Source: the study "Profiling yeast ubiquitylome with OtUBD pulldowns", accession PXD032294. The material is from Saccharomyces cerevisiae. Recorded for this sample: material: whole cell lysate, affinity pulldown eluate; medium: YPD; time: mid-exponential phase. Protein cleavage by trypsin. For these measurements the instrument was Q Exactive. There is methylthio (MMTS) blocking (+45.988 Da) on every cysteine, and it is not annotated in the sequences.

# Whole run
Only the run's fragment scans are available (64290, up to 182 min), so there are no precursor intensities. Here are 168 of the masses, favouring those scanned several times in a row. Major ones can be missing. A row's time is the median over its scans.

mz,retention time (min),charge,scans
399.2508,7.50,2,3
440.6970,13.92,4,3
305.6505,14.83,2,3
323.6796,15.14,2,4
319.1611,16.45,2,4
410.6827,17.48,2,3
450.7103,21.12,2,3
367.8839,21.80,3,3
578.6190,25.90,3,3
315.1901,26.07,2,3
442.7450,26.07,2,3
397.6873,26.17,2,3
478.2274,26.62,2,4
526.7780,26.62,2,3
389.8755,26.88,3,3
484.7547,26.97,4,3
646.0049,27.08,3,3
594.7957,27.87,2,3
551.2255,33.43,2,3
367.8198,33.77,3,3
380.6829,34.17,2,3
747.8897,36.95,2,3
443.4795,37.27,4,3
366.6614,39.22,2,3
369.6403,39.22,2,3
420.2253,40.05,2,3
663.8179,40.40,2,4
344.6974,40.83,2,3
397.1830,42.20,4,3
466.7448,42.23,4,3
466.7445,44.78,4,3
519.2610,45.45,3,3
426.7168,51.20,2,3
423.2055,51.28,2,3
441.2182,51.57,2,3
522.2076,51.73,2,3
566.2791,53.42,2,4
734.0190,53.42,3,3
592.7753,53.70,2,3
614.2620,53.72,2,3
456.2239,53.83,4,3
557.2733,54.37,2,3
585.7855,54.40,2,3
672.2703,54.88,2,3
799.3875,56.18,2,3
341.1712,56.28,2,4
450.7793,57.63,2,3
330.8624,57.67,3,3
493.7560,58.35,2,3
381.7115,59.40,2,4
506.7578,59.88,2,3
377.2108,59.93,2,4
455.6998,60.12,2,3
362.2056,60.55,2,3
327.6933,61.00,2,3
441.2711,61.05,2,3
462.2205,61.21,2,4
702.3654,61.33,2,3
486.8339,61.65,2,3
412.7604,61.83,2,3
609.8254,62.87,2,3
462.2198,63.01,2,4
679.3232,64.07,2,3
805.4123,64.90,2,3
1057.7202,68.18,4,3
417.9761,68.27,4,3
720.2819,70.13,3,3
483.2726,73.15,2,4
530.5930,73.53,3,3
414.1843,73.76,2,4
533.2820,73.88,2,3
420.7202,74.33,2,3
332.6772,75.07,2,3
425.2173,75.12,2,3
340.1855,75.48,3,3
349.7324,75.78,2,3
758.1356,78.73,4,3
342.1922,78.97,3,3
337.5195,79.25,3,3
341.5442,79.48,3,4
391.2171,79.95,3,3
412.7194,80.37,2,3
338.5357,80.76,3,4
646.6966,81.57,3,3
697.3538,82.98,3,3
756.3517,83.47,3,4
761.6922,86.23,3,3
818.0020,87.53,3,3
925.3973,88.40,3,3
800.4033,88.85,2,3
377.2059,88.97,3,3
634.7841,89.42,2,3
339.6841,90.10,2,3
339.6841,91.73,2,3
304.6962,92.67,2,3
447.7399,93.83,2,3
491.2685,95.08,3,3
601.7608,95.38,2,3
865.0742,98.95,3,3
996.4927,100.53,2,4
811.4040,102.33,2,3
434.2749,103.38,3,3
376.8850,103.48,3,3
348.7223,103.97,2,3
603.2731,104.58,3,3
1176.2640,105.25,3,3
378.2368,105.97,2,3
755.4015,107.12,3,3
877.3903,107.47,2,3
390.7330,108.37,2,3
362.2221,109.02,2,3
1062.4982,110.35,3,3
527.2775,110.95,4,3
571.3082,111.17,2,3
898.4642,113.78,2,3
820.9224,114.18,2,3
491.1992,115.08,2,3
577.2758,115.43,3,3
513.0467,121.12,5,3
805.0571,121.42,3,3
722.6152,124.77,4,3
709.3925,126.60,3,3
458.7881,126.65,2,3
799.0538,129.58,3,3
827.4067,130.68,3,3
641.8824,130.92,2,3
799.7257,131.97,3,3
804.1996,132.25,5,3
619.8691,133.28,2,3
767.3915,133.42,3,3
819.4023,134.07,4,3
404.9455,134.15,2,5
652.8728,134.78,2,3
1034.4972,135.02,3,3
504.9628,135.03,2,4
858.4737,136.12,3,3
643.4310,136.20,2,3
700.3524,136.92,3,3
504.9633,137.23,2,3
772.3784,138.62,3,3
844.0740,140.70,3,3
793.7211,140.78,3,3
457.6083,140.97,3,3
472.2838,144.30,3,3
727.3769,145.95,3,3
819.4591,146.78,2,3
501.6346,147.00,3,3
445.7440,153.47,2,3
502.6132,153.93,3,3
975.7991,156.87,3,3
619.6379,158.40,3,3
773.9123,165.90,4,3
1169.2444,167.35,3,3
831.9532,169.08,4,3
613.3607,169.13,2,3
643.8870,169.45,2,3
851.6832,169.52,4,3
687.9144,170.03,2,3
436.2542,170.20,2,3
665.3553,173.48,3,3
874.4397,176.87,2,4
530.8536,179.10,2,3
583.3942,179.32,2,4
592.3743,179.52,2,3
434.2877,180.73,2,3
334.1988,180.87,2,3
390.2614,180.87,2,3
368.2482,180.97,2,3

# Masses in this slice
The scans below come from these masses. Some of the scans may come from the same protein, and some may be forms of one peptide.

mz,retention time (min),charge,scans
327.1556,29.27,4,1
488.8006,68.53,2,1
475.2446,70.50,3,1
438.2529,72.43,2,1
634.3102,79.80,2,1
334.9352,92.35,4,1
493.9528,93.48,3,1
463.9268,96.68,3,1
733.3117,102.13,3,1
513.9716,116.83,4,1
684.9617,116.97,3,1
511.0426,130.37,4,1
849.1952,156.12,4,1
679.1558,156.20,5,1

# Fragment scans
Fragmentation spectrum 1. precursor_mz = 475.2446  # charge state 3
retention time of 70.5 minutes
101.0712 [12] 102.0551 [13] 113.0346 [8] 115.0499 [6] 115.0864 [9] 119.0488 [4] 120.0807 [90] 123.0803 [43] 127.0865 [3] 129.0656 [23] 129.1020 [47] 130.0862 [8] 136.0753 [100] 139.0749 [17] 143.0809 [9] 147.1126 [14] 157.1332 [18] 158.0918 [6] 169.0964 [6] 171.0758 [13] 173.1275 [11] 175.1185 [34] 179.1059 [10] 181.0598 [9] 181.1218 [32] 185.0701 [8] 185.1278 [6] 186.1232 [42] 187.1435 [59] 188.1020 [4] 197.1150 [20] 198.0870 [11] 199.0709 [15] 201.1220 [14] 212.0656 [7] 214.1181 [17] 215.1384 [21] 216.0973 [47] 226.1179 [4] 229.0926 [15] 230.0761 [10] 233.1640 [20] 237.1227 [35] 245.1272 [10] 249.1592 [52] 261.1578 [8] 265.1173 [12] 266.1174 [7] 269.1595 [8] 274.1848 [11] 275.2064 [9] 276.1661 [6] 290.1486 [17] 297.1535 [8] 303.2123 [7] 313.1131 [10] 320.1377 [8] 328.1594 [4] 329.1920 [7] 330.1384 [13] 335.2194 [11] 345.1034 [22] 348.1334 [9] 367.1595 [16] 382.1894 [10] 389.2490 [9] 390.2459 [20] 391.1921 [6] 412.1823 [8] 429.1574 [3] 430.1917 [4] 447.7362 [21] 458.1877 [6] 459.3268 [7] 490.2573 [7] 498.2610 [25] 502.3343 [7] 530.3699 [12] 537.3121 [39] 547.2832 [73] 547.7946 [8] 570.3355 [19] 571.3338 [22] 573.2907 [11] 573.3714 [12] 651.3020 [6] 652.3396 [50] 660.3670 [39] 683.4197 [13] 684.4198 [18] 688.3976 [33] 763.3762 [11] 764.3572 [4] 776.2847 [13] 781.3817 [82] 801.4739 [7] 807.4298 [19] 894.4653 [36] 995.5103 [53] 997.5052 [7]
Labelled peaks: 175.1185 y1, 303.2123 y2, 390.2459 y3, 537.3121 y4, 269.1595 y4(2+), 652.3396 y5, 781.3817 y6, 391.1921 y6(2+), 894.4653 y7, 447.7362 y7(2+), 995.5103 y8, 498.2610 y8(2+), 547.7946 y9(2+), 216.0973 b2, 330.1384 b3, 158.0918 y1-17, 763.3762 y6-18, 764.3572 y6-17, 382.1894 y6-18(2+), 198.0870 b2-18, 199.0709 b2-17, 313.1131 b3-17, 412.1823 b4-17, 188.1020 a2, 328.1594 int. NNV, 102.0551 immonium E, 120.0807 immonium F
Call: TNNVTLEDFSKR
Confidence: 99%
Runners-up: none in contention
Protein: 5'-3' exoribonuclease 1 (XRN1, P22147)

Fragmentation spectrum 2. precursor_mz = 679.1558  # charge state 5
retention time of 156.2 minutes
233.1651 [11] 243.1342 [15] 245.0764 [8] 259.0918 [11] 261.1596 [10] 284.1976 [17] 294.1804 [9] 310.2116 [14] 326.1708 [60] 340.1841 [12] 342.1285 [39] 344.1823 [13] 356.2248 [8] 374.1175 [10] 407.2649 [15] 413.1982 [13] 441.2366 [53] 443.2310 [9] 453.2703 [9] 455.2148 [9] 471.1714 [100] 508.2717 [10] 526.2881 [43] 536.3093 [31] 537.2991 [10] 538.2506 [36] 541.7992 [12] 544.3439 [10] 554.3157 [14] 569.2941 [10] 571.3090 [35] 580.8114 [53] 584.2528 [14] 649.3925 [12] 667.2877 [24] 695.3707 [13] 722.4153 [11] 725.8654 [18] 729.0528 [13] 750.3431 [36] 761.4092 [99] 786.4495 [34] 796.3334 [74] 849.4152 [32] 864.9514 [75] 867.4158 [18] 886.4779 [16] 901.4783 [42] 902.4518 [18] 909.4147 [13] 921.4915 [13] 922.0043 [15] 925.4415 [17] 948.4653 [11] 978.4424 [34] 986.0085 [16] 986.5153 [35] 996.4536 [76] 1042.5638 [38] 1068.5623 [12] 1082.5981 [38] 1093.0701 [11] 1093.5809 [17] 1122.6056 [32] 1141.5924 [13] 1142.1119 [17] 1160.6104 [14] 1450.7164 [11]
Labelled peaks: 407.2649 y3, 536.3093 y4, 649.3925 y5, 786.4495 y6, 901.4783 y7, 1160.6104 y9, 580.8114 y9(2+), 864.9514 y14(2+), 921.4915 y15(2+), 986.0085 y16(2+), 1042.5638 y17(2+), 695.3707 y17(3+), 1093.0701 y18(2+), 729.0528 y18(3+), 1141.5924 y19(2+), 761.4092 y19(3+), 413.1982 b4, 526.2881 b5, 867.4158 b8, 996.4536 b9, 508.2717 b5-18, 849.4152 b8-18, 978.4424 b9-18, 233.1651 int. FL-28, 243.1342 int. EI, 245.0764 int. DE, 259.0918 int. EE, 261.1596 int. FL, 326.1708 int. PDL, 340.1841 int. EIP, 342.1285 int. PDE, 344.1823 int. TLE, 374.1175 int. DEE, 441.2366 int. EIPT, 453.2703 int. LELP, 455.2148 int. LPDE, 471.1714 int. PDEE, 538.2506 int. PDLPD, 554.3157 int. PTLEL, 569.2941 int. PKDLD, 584.2528 int. PDEEI, 667.2877 int. PDLPDE, 986.5153 y16(2+)+i, 1093.5809 y18(2+)+i
Call: LSPDLPDEEIPTLELPKDLDMKDHLEFLK at M+1
Confidence: 99%
Runners-up: none in contention
Protein: 5'-3' exoribonuclease 1 (XRN1, P22147)

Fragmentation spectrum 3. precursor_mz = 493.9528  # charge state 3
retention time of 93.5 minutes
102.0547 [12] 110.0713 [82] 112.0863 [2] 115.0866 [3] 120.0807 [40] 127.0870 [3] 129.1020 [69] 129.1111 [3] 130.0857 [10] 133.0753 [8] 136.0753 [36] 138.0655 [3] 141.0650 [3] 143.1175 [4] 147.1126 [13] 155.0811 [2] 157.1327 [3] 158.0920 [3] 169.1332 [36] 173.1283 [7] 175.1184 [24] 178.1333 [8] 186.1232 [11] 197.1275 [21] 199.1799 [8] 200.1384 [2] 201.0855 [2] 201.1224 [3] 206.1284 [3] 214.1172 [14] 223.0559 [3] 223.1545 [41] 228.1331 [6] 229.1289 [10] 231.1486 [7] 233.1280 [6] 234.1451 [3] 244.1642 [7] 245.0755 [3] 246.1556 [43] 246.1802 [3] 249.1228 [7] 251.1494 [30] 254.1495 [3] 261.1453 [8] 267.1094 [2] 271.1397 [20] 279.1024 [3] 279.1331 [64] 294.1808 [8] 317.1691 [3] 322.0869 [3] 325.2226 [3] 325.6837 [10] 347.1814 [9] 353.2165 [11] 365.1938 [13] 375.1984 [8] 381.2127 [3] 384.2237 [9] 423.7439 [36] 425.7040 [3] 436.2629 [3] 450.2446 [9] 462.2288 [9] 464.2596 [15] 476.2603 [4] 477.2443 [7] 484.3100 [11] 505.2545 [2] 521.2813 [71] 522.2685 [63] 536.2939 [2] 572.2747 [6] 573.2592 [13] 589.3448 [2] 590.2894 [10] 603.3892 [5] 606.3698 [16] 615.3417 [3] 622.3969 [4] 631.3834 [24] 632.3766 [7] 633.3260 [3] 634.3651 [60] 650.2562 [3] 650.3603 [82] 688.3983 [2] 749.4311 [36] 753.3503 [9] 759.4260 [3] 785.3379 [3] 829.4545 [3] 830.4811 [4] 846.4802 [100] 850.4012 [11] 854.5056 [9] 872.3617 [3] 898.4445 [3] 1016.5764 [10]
Labelled peaks: 175.1184 y1, 246.1556 y2, 375.1984 y3, 522.2685 y4, 650.3603 y5, 325.6837 y5(2+), 749.4311 y6, 846.4802 y7, 423.7439 y7(2+), 1016.5764 y9, 251.1494 b2, 365.1938 b3, 464.2596 b4, 521.2813 b5, 261.1453 b5(2+), 634.3651 b6, 830.4811 b8, 158.0920 y1-17, 229.1289 y2-17, 317.1691 y5-17(2+), 829.4545 y7-17, 347.1814 b3-18, 223.1545 a2, 436.2629 a4, 606.3698 a6, 169.1332 int. PV-28, 186.1232 int. NV-28, 197.1275 int. PV, 200.1384 int. IN-28, 201.0855 int. EA, 214.1172 int. NV, 228.1331 int. IN, 271.1397 int. NVG, 325.2226 int. PVK, 384.2237 int. INVG, 102.0547 immonium E, 110.0713 immonium H, 112.0863 immonium R-17, 120.0807 immonium F
Call: HINVGIPVKFEAR
Confidence: 99%
Runners-up: none in contention
Protein: 5'-3' exoribonuclease 1 (XRN1, P22147)

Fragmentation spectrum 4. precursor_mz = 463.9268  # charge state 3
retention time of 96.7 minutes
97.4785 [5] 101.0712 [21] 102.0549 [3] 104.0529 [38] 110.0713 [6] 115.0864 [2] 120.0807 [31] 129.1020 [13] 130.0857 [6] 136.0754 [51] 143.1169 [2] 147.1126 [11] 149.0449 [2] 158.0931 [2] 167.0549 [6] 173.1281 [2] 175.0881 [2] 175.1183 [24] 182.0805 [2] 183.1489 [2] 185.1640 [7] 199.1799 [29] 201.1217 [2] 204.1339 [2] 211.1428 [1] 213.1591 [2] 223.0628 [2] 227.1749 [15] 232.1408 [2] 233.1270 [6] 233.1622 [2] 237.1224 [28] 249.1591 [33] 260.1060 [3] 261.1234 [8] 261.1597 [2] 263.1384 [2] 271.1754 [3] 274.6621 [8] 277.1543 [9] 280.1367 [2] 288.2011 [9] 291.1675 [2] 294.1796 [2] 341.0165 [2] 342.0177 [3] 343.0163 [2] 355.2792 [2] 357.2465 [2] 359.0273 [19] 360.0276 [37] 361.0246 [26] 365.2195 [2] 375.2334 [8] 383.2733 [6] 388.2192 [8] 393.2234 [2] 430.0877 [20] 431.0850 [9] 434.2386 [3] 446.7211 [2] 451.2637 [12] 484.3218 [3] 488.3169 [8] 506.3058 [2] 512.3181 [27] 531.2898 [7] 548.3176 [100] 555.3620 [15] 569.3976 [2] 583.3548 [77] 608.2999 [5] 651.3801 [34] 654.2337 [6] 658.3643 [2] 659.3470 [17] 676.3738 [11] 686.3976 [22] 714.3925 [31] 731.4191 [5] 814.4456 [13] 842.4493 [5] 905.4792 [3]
Labelled peaks: 175.1183 y1, 288.2011 y2, 451.2637 y3, 548.3176 y4, 274.6621 y4(2+), 676.3738 y5, 383.2733 b3, 512.3181 b4, 583.3548 b5, 714.3925 b6, 842.4493 b7, 158.0931 y1-17, 271.1754 y2-17, 434.2386 y3-17, 531.2898 y4-17, 659.3470 y5-17, 355.2792 a3, 484.3218 a4, 555.3620 a5, 686.3976 a6, 199.1799 int. LI-28, 227.1749 int. LI, 233.1270 int. PY-28, 249.1591 int. YL-28, 260.1060 int. MQ, 261.1234 int. PY, 277.1543 int. YL, 101.0712 immonium Q, 102.0549 immonium E, 104.0529 immonium M, 136.0754 immonium Y
Call: RLIEAMQPYLR
Confidence: 99%
Runners-up: none in contention
Protein: 5'-3' exoribonuclease 1 (XRN1, P22147)

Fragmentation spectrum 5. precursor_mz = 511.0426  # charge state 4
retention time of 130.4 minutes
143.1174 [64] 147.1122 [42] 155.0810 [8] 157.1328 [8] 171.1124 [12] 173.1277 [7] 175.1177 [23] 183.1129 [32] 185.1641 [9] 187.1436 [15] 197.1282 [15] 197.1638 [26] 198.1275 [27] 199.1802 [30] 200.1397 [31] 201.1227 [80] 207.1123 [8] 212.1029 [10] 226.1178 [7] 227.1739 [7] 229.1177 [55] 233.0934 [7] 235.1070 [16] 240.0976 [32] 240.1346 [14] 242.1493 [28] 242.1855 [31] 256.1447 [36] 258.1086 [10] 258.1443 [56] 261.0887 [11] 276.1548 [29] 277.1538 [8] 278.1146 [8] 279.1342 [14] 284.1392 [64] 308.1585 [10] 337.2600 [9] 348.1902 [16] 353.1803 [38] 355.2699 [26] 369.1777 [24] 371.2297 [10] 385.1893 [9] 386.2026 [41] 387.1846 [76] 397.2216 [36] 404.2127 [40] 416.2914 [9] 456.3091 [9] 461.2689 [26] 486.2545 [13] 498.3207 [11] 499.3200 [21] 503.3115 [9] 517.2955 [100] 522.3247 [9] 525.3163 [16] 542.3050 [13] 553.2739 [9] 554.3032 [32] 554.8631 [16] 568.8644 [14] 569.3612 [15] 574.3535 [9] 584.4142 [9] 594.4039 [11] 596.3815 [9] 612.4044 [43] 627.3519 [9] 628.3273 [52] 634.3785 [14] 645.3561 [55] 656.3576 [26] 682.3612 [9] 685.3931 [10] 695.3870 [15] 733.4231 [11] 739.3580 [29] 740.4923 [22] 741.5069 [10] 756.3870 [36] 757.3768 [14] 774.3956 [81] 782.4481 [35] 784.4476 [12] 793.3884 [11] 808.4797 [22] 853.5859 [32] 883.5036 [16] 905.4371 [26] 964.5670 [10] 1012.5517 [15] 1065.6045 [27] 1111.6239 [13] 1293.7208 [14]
Labelled peaks: 147.1122 y1, 276.1548 y2, 404.2127 y3, 517.2955 y4, 645.3561 y5, 774.3956 y6, 905.4371 y7, 242.1855 b2, 355.2699 b3, 499.3200 b5, 612.4044 b6, 740.4923 b7, 568.8644 b10(2+), 634.3785 b11(2+), 883.5036 b15(2+), 258.1443 y2-18, 386.2026 y3-18, 387.1846 y3-17, 628.3273 y5-17, 756.3870 y6-18, 757.3768 y6-17, 337.2600 b3-18, 503.3115 b9-18(2+), 584.4142 a6, 371.2297 int. LIGS, 397.2216 int. PWL, 525.3163 int. IKPW, 569.3612 b10(2+)+i
Call: KLIGSIKPWLMEQLQEK
Confidence: 99%
Runners-up: none in contention
Protein: 5'-3' exoribonuclease 1 (XRN1, P22147)

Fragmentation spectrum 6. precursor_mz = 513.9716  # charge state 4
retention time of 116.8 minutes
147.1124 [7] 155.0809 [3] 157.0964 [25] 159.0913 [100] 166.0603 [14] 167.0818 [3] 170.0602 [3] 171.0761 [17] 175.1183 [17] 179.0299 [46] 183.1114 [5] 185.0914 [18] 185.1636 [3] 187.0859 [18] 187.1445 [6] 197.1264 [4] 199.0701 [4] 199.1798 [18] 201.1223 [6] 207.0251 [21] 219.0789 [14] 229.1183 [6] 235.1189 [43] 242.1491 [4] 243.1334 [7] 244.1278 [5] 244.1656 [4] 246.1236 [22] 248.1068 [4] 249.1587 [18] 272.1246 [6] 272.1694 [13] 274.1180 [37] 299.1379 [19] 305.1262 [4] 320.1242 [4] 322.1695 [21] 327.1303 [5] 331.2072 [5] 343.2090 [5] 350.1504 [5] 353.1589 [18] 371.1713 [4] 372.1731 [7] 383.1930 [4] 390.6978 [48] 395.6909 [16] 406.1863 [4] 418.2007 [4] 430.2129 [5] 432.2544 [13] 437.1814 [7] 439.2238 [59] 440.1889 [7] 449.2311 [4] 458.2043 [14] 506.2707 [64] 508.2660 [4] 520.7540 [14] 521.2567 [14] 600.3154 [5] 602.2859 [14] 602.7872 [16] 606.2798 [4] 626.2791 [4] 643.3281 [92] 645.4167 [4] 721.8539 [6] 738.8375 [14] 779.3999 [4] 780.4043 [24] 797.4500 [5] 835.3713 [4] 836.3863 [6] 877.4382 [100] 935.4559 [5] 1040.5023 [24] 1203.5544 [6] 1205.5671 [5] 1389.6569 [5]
Labelled peaks: 175.1183 y1, 272.1694 y2, 343.2090 y3, 506.2707 y4, 643.3281 y5, 322.1695 y5(2+), 390.6978 y6(2+), 877.4382 y7, 439.2238 y7(2+), 1040.5023 y8, 520.7540 y8(2+), 1203.5544 y9, 602.2859 y9(2+), 1389.6569 y10, 738.8375 y11(2+), 207.0251 b2, 179.0299 a2, 157.0964 int. PS-28, 167.0818 int. PS-18, 185.0914 int. PS, 235.1189 int. PH, 246.1236 int. SW-28, 274.1180 int. SW, 299.1379 int. YY-28, 327.1303 int. YY, 350.1504 int. WY, 353.1589 int. PSW-18, 371.1713 int. PSW, 437.1814 int. SWY, 458.2043 int. PSWS, 606.2798 int. PHHYA, 159.0913 immonium W, 521.2567 y8(2+)+i, 602.7872 y9(2+)+i
Call: GCPSWSWYYPHHYAPR
Confidence: 99%
Runners-up: none in contention
Protein: 5'-3' exoribonuclease 1 (XRN1, P22147)

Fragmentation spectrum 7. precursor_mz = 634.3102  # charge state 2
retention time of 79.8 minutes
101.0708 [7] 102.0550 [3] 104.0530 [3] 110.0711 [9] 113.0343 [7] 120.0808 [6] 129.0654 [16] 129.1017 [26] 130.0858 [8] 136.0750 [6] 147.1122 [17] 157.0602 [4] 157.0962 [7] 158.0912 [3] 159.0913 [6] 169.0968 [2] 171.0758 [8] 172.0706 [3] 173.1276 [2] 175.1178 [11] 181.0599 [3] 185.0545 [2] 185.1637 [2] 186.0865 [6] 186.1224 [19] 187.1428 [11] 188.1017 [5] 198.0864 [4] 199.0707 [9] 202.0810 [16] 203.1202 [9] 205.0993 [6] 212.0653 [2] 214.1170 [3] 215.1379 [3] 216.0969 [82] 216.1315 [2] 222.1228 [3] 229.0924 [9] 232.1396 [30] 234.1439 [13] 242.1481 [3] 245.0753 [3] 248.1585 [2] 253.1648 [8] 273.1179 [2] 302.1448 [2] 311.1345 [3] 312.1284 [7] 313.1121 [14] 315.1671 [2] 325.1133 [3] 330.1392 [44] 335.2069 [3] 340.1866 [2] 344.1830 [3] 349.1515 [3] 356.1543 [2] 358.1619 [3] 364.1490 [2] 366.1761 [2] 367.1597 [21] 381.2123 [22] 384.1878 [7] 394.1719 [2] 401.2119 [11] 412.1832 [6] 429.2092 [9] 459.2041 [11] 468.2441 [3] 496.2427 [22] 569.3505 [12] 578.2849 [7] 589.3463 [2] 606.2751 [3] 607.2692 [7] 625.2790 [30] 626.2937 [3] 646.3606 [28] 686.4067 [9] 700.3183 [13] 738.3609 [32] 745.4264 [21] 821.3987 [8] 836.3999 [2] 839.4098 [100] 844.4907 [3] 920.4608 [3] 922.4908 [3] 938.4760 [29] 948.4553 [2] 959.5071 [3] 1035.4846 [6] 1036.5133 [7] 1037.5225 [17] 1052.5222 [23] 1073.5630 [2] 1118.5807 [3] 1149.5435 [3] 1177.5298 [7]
Against scan 1, this peptide measures about 156.11 Da lighter. The peaks in common include that scan's b2 and b3. Shifted by that mass: that scan's y3 to 234.1439 (y2 here), y4 to 381.2123 (y3 here), y5 to 496.2427 (y4 here), y6 to 625.2790 (y5 here), y7 to 738.3609 (y6 here).
Labelled peaks: 147.1122 y1, 234.1439 y2, 381.2123 y3, 496.2427 y4, 625.2790 y5, 738.3609 y6, 839.4098 y7, 938.4760 y8, 1052.5222 y9, 216.0969 b2, 330.1392 b3, 429.2092 b4, 129.1017 y1-18, 130.0858 y1-17, 216.1315 y2-18, 607.2692 y5-18, 821.3987 y7-18, 920.4608 y8-18, 1035.4846 y9-17, 1149.5435 y10-17, 198.0864 b2-18, 199.0707 b2-17, 312.1284 b3-18, 313.1121 b3-17, 412.1832 b4-17, 188.1017 a2, 302.1448 a3, 401.2119 a4, 186.1224 int. NV-28, 187.1428 int. TL-28, 214.1170 int. NV, 215.1379 int. TL, 229.0924 int. NN, 245.0753 int. ED, 315.1671 int. NVT, 344.1830 int. TLE, 358.1619 int. LED, 459.2041 int. TLED, 102.0550 immonium E, 120.0808 immonium F
Call: TNNVTLEDFSK
Confidence: 99%
Runners-up: none in contention
Protein: 5'-3' exoribonuclease 1 (XRN1, P22147)

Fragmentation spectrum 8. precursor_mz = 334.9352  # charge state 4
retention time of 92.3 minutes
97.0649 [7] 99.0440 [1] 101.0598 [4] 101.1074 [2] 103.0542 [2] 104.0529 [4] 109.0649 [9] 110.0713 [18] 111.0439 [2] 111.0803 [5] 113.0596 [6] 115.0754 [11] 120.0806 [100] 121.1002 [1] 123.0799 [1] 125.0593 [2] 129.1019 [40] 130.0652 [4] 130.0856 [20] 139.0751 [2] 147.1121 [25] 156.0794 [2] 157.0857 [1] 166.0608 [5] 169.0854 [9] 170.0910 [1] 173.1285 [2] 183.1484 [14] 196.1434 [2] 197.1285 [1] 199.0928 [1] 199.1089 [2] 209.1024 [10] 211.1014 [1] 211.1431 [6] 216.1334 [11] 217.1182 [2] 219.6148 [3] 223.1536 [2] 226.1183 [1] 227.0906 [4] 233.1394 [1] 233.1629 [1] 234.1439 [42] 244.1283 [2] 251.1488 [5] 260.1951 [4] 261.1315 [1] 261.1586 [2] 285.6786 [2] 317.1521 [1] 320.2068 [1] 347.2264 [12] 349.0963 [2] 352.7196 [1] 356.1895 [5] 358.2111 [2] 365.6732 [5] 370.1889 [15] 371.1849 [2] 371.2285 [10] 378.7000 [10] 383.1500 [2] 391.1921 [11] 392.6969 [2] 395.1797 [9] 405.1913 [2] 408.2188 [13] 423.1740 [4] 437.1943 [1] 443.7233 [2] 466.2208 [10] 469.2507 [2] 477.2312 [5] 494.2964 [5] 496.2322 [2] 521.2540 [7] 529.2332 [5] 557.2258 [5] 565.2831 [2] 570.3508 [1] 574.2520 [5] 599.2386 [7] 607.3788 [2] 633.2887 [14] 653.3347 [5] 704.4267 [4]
Labelled peaks: 147.1121 y1, 234.1439 y2, 347.2264 y3, 494.2964 y4, 607.3788 y5, 704.4267 y6, 352.7196 y6(2+), 383.1500 b3, 496.2322 b4, 633.2887 b5, 317.1521 b5(2+), 365.6732 b6(2+), 129.1019 y1-18, 130.0856 y1-17, 216.1334 y2-18, 217.1182 y2-17, 109.0649 y2-17(2+), 183.1484 int. PL-28, 211.1431 int. PL, 223.1536 int. HL-28, 233.1629 int. LF-28, 251.1488 int. HL, 261.1586 int. LF, 358.2111 int. PLF, 101.1074 immonium K, 104.0529 immonium M, 110.0713 immonium H, 120.0806 immonium F
Call: NMHLHPLFLSK
Confidence: 99%
Runners-up: none in contention
Protein: 5'-3' exoribonuclease 1 (XRN1, P22147)

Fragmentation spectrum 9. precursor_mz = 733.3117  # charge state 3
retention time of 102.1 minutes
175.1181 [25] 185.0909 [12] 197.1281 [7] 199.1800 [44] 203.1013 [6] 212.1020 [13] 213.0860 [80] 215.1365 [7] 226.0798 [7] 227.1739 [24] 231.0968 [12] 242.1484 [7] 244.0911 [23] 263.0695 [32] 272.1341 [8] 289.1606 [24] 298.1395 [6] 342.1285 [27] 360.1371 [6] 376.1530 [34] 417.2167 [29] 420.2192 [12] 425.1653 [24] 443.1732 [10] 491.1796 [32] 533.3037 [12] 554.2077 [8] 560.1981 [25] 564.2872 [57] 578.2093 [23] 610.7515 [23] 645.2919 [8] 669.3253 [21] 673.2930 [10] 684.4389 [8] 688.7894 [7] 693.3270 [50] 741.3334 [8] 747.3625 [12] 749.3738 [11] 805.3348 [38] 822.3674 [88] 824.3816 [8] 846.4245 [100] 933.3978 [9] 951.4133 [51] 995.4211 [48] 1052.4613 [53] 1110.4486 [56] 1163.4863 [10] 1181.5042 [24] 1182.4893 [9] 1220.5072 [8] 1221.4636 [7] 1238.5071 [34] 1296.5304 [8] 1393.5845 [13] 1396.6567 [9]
Labelled peaks: 175.1181 y1, 289.1606 y2, 417.2167 y3, 564.2872 y4, 693.3270 y5, 822.3674 y6, 951.4133 y7, 1052.4613 y8, 1181.5042 y9, 1296.5304 y10, 1393.5845 y11, 263.0695 b2, 376.1530 b3, 491.1796 b4, 578.2093 b5, 805.3348 b7, 272.1341 y2-17, 933.3978 y7-18, 1163.4863 y9-18, 560.1981 b5-18, 185.0909 int. PD-28, 203.1013 int. ET-28, 212.1020 int. NP, 213.0860 int. PD, 231.0968 int. ET, 342.1285 int. PDE, 360.1371 int. ETE, 443.1732 int. PDET
Call: M[+15.9949]DLDSINPDETEEEFQNR
Confidence: 99%
Runners-up: none in contention
Protein: 5'-3' exoribonuclease 1 (XRN1, P22147)

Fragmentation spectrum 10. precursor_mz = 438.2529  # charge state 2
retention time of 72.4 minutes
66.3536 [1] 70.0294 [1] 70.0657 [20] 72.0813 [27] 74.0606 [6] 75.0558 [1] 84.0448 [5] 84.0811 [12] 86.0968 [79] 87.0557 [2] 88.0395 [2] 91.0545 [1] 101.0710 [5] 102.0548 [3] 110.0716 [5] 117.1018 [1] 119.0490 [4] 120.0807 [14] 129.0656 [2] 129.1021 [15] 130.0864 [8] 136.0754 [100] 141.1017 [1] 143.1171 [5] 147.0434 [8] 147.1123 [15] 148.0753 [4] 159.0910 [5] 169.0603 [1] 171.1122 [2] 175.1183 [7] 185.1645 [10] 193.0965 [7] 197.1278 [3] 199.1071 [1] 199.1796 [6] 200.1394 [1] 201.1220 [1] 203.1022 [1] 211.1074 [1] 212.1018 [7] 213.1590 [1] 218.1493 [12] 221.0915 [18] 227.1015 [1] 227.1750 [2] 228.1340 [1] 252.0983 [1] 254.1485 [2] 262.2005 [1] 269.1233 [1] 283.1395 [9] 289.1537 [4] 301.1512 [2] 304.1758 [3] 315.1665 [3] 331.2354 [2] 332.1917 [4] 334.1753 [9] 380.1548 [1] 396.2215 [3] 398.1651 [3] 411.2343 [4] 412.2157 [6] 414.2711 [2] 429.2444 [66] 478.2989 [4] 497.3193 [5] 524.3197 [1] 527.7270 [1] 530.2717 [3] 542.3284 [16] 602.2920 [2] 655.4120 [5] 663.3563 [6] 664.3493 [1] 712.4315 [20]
Labelled peaks: 147.1123 y1, 218.1493 y2, 332.1917 y3, 429.2444 y4, 542.3284 y5, 655.4120 y6, 712.4315 y7, 221.0915 b2, 334.1753 b3, 129.1021 y1-18, 130.0864 y1-17, 200.1394 y2-18, 201.1220 y2-17, 315.1665 y3-17, 411.2343 y4-18, 412.2157 y4-17, 193.0965 a2, 143.1171 int. GL-28, 171.1122 int. GL, 199.1796 int. LL-28, 212.1018 int. PN, 227.1750 int. LL, 283.1395 int. PNA, 396.2215 int. LPNA, 70.0657 immonium P, 84.0811 immonium K-17, 86.0968 immonium L/I, 87.0557 immonium N, 136.0754 immonium Y
Call: YGLLPNAK
Confidence: 99%
Runners-up: none in contention
Protein: 5'-3' exoribonuclease 1 (XRN1, P22147)

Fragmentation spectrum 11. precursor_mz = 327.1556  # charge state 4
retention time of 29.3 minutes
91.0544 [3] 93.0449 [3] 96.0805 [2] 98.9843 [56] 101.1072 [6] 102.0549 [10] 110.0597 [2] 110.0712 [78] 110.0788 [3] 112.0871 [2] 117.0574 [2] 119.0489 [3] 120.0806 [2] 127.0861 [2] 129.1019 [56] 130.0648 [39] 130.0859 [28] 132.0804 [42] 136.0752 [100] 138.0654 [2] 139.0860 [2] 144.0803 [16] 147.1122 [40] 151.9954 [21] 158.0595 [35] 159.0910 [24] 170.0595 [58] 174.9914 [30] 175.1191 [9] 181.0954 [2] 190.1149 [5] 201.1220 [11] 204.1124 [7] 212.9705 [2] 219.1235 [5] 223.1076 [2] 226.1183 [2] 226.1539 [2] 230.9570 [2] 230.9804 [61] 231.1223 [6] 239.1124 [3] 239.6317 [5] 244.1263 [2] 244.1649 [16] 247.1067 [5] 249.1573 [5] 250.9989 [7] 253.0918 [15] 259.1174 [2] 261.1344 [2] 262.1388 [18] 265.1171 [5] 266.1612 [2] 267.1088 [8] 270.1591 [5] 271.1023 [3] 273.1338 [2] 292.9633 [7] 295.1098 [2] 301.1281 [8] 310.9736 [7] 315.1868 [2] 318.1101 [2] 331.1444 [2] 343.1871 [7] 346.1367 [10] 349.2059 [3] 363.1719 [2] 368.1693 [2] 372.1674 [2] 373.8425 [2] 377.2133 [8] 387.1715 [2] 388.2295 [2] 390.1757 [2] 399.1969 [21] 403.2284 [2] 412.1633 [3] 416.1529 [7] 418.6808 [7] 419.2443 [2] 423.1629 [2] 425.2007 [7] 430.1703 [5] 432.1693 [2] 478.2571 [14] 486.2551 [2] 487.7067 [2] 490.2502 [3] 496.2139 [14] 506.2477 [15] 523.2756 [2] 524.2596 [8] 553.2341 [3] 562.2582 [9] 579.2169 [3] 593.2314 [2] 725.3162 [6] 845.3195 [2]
Labelled peaks: 147.1122 y1, 262.1388 y2, 399.1969 y3, 562.2582 y4, 725.3162 y5, 363.1719 y5(2+), 496.2139 y7(2+), 331.1444 y7(3+), 373.8425 y8(3+), 315.1868 b2, 387.1715 b8(3+), 129.1019 y1-18, 130.0859 y1-17, 244.1263 y2-18, 418.6808 y6-18(2+), 487.7067 y7-17(2+), 416.1529 int. YHD, 430.1703 int. HEY, 579.2169 int. YYHD, 593.2314 int. HEYY, 101.1072 immonium K, 102.0549 immonium E, 110.0712 immonium H, 136.0752 immonium Y, 159.0910 immonium W
Call: WKHEYYHDK
Confidence: 99%
Runners-up: none in contention
Protein: 5'-3' exoribonuclease 1 (XRN1, P22147)

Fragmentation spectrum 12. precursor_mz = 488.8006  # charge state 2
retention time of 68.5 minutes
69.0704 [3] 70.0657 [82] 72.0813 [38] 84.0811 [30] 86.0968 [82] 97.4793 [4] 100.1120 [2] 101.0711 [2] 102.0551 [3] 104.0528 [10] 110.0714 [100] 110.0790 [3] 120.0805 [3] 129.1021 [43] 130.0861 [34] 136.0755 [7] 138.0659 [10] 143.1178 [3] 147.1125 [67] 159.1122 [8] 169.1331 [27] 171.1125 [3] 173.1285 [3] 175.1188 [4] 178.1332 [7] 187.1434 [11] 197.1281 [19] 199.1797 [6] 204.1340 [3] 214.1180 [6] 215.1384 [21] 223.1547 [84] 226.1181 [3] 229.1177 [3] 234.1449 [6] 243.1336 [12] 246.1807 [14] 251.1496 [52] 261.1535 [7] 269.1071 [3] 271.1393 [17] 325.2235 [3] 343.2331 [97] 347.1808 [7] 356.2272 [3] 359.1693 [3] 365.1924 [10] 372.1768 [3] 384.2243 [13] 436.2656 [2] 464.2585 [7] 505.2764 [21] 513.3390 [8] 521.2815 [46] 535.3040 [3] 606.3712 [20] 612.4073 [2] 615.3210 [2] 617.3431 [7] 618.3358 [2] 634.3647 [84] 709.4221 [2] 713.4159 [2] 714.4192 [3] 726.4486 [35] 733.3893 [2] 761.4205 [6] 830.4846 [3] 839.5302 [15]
Relative to scan 3, this peptide measures about 503.25 Da lighter. Recurring here: that scan's b2, b3, b4, b5, b6 and b8. Moved by the same mass: scan 3's y5 to 147.1125 (y1 here), y6 to 246.1807 (y2 here), y7 to 343.2331 (y3 here), y9 to 513.3390 (y5 here).
Labelled peaks: 147.1125 y1, 246.1807 y2, 343.2331 y3, 513.3390 y5, 612.4073 y6, 726.4486 y7, 839.5302 y8, 251.1496 b2, 365.1924 b3, 464.2585 b4, 521.2815 b5, 634.3647 b6, 830.4846 b8, 129.1021 y1-18, 130.0861 y1-17, 325.2235 y3-18, 709.4221 y7-17, 347.1808 b3-18, 617.3431 b6-17, 223.1547 a2, 436.2656 a4, 606.3712 a6, 143.1178 int. GI-28, 169.1331 int. PV-28, 171.1125 int. GI, 197.1281 int. PV, 214.1180 int. NV, 271.1393 int. NVG, 384.2243 int. INVG, 70.0657 immonium P, 72.0813 immonium V, 84.0811 immonium K-17, 86.0968 immonium L/I, 110.0714 immonium H
Call: HINVGIPVK
Confidence: 99%
Runners-up: none in contention
Protein: 5'-3' exoribonuclease 1 (XRN1, P22147)

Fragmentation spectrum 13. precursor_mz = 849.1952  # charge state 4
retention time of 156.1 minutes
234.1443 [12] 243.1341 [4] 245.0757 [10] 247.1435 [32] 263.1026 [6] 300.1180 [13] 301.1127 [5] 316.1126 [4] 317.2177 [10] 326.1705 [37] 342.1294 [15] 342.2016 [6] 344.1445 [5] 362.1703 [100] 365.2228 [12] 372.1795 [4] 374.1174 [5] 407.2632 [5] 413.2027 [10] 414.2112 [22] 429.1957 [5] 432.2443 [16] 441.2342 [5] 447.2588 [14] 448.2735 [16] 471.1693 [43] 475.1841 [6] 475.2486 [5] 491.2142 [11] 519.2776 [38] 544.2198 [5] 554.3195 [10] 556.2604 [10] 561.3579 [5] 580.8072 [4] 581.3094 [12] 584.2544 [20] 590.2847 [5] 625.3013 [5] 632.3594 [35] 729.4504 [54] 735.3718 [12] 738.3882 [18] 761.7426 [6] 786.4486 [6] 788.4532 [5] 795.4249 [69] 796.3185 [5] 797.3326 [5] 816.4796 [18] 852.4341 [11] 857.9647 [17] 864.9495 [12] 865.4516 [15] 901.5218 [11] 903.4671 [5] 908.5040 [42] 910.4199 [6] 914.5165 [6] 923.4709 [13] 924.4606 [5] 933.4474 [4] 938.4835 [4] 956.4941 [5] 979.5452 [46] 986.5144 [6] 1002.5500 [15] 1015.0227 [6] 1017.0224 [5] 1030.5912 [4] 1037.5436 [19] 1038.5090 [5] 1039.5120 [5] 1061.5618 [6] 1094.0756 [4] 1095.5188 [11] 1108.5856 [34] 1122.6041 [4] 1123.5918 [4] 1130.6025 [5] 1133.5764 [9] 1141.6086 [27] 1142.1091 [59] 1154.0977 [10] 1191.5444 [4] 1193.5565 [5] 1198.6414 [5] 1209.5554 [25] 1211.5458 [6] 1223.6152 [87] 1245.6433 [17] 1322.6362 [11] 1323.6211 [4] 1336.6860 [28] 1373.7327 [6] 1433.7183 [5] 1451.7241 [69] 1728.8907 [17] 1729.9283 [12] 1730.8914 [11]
Labelled peaks: 407.2632 y3, 786.4486 y6, 580.8072 y9(2+), 1728.8907 y14, 864.9495 y14(2+), 1141.6086 y19(2+), 923.4709 y23(3+), 413.2027 b4, 1245.6433 b22(2+), 519.2776 y4-17, 632.3594 y5-17, 581.3094 y9(2+)+i, 865.4516 y14(2+)+i, 1142.1091 y19(2+)+i
Call: LSPDLPDEEIPTLELPKDLDMKDHLEFLK at M+3
Confidence: 70%
Runners-up: none in contention
Protein: 5'-3' exoribonuclease 1 (XRN1, P22147), if the peptide is right

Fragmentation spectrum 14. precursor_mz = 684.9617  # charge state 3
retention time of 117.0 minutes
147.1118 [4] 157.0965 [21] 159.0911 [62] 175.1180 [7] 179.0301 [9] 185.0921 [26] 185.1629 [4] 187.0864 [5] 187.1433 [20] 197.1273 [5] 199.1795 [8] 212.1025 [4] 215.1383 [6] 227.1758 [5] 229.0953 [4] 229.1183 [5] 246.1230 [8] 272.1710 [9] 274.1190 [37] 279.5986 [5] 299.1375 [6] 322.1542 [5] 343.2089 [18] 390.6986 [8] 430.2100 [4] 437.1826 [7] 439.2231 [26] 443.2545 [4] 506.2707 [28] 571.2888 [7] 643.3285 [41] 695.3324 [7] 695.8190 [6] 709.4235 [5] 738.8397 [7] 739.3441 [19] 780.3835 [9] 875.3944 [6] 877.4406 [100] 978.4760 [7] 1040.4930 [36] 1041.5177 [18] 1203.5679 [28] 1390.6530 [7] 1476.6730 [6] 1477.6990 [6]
Same neutral mass as scan 6, at another charge and at about the same time. The peaks in common include scan 6's y4, y5, y6(2+), y7, y7(2+), y8, y9 and y11(2+).
Labelled peaks: 175.1180 y1, 272.1710 y2, 343.2089 y3, 506.2707 y4, 643.3285 y5, 780.3835 y6, 390.6986 y6(2+), 877.4406 y7, 439.2231 y7(2+), 1040.4930 y8, 1203.5679 y9, 695.3324 y10(2+), 1476.6730 y11, 738.8397 y11(2+), 875.3944 y13(2+), 179.0301 a2, 157.0965 int. PS-28, 185.0921 int. PS, 246.1230 int. SW-28, 274.1190 int. SW, 437.1826 int. SWY, 159.0911 immonium W
Call: GCPSWSWYYPHHYAPR
Confidence: 99%
Runners-up: none in contention
Protein: 5'-3' exoribonuclease 1 (XRN1, P22147)

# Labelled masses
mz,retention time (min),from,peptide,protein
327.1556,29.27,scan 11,WKHEYYHDK,XRN1
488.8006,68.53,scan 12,HINVGIPVK,XRN1
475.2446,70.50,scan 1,TNNVTLEDFSKR,XRN1
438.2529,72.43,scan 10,YGLLPNAK,XRN1
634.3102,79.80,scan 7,TNNVTLEDFSK,XRN1
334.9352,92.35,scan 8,NMHLHPLFLSK,XRN1
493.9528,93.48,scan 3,HINVGIPVKFEAR,XRN1
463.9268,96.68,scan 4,RLIEAMQPYLR,XRN1
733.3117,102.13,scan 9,M[+15.9949]DLDSINPDETEEEFQNR,XRN1
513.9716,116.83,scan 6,GCPSWSWYYPHHYAPR,XRN1
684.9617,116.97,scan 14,GCPSWSWYYPHHYAPR,XRN1
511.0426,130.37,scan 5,KLIGSIKPWLMEQLQEK,XRN1
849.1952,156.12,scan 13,LSPDLPDEEIPTLELPKDLDMKDHLEFLK at M+3 (uncertain),"XRN1, if the peptide is right"
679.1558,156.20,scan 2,LSPDLPDEEIPTLELPKDLDMKDHLEFLK at M+1,XRN1

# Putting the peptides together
- Scans 1, 2, 3, 4, 5, 6, 7, 8, 9, 10, 11, 12 and 14: 12 peptides of 5'-3' exoribonuclease 1 (XRN1, P22147). These scans cover residues 389-434, 457-474, 511-519, 551-566, 651-661, 722-729, 777-788, 990-1000 and 1014-1026 of its 1528 residues. Scan 13 may belong here too.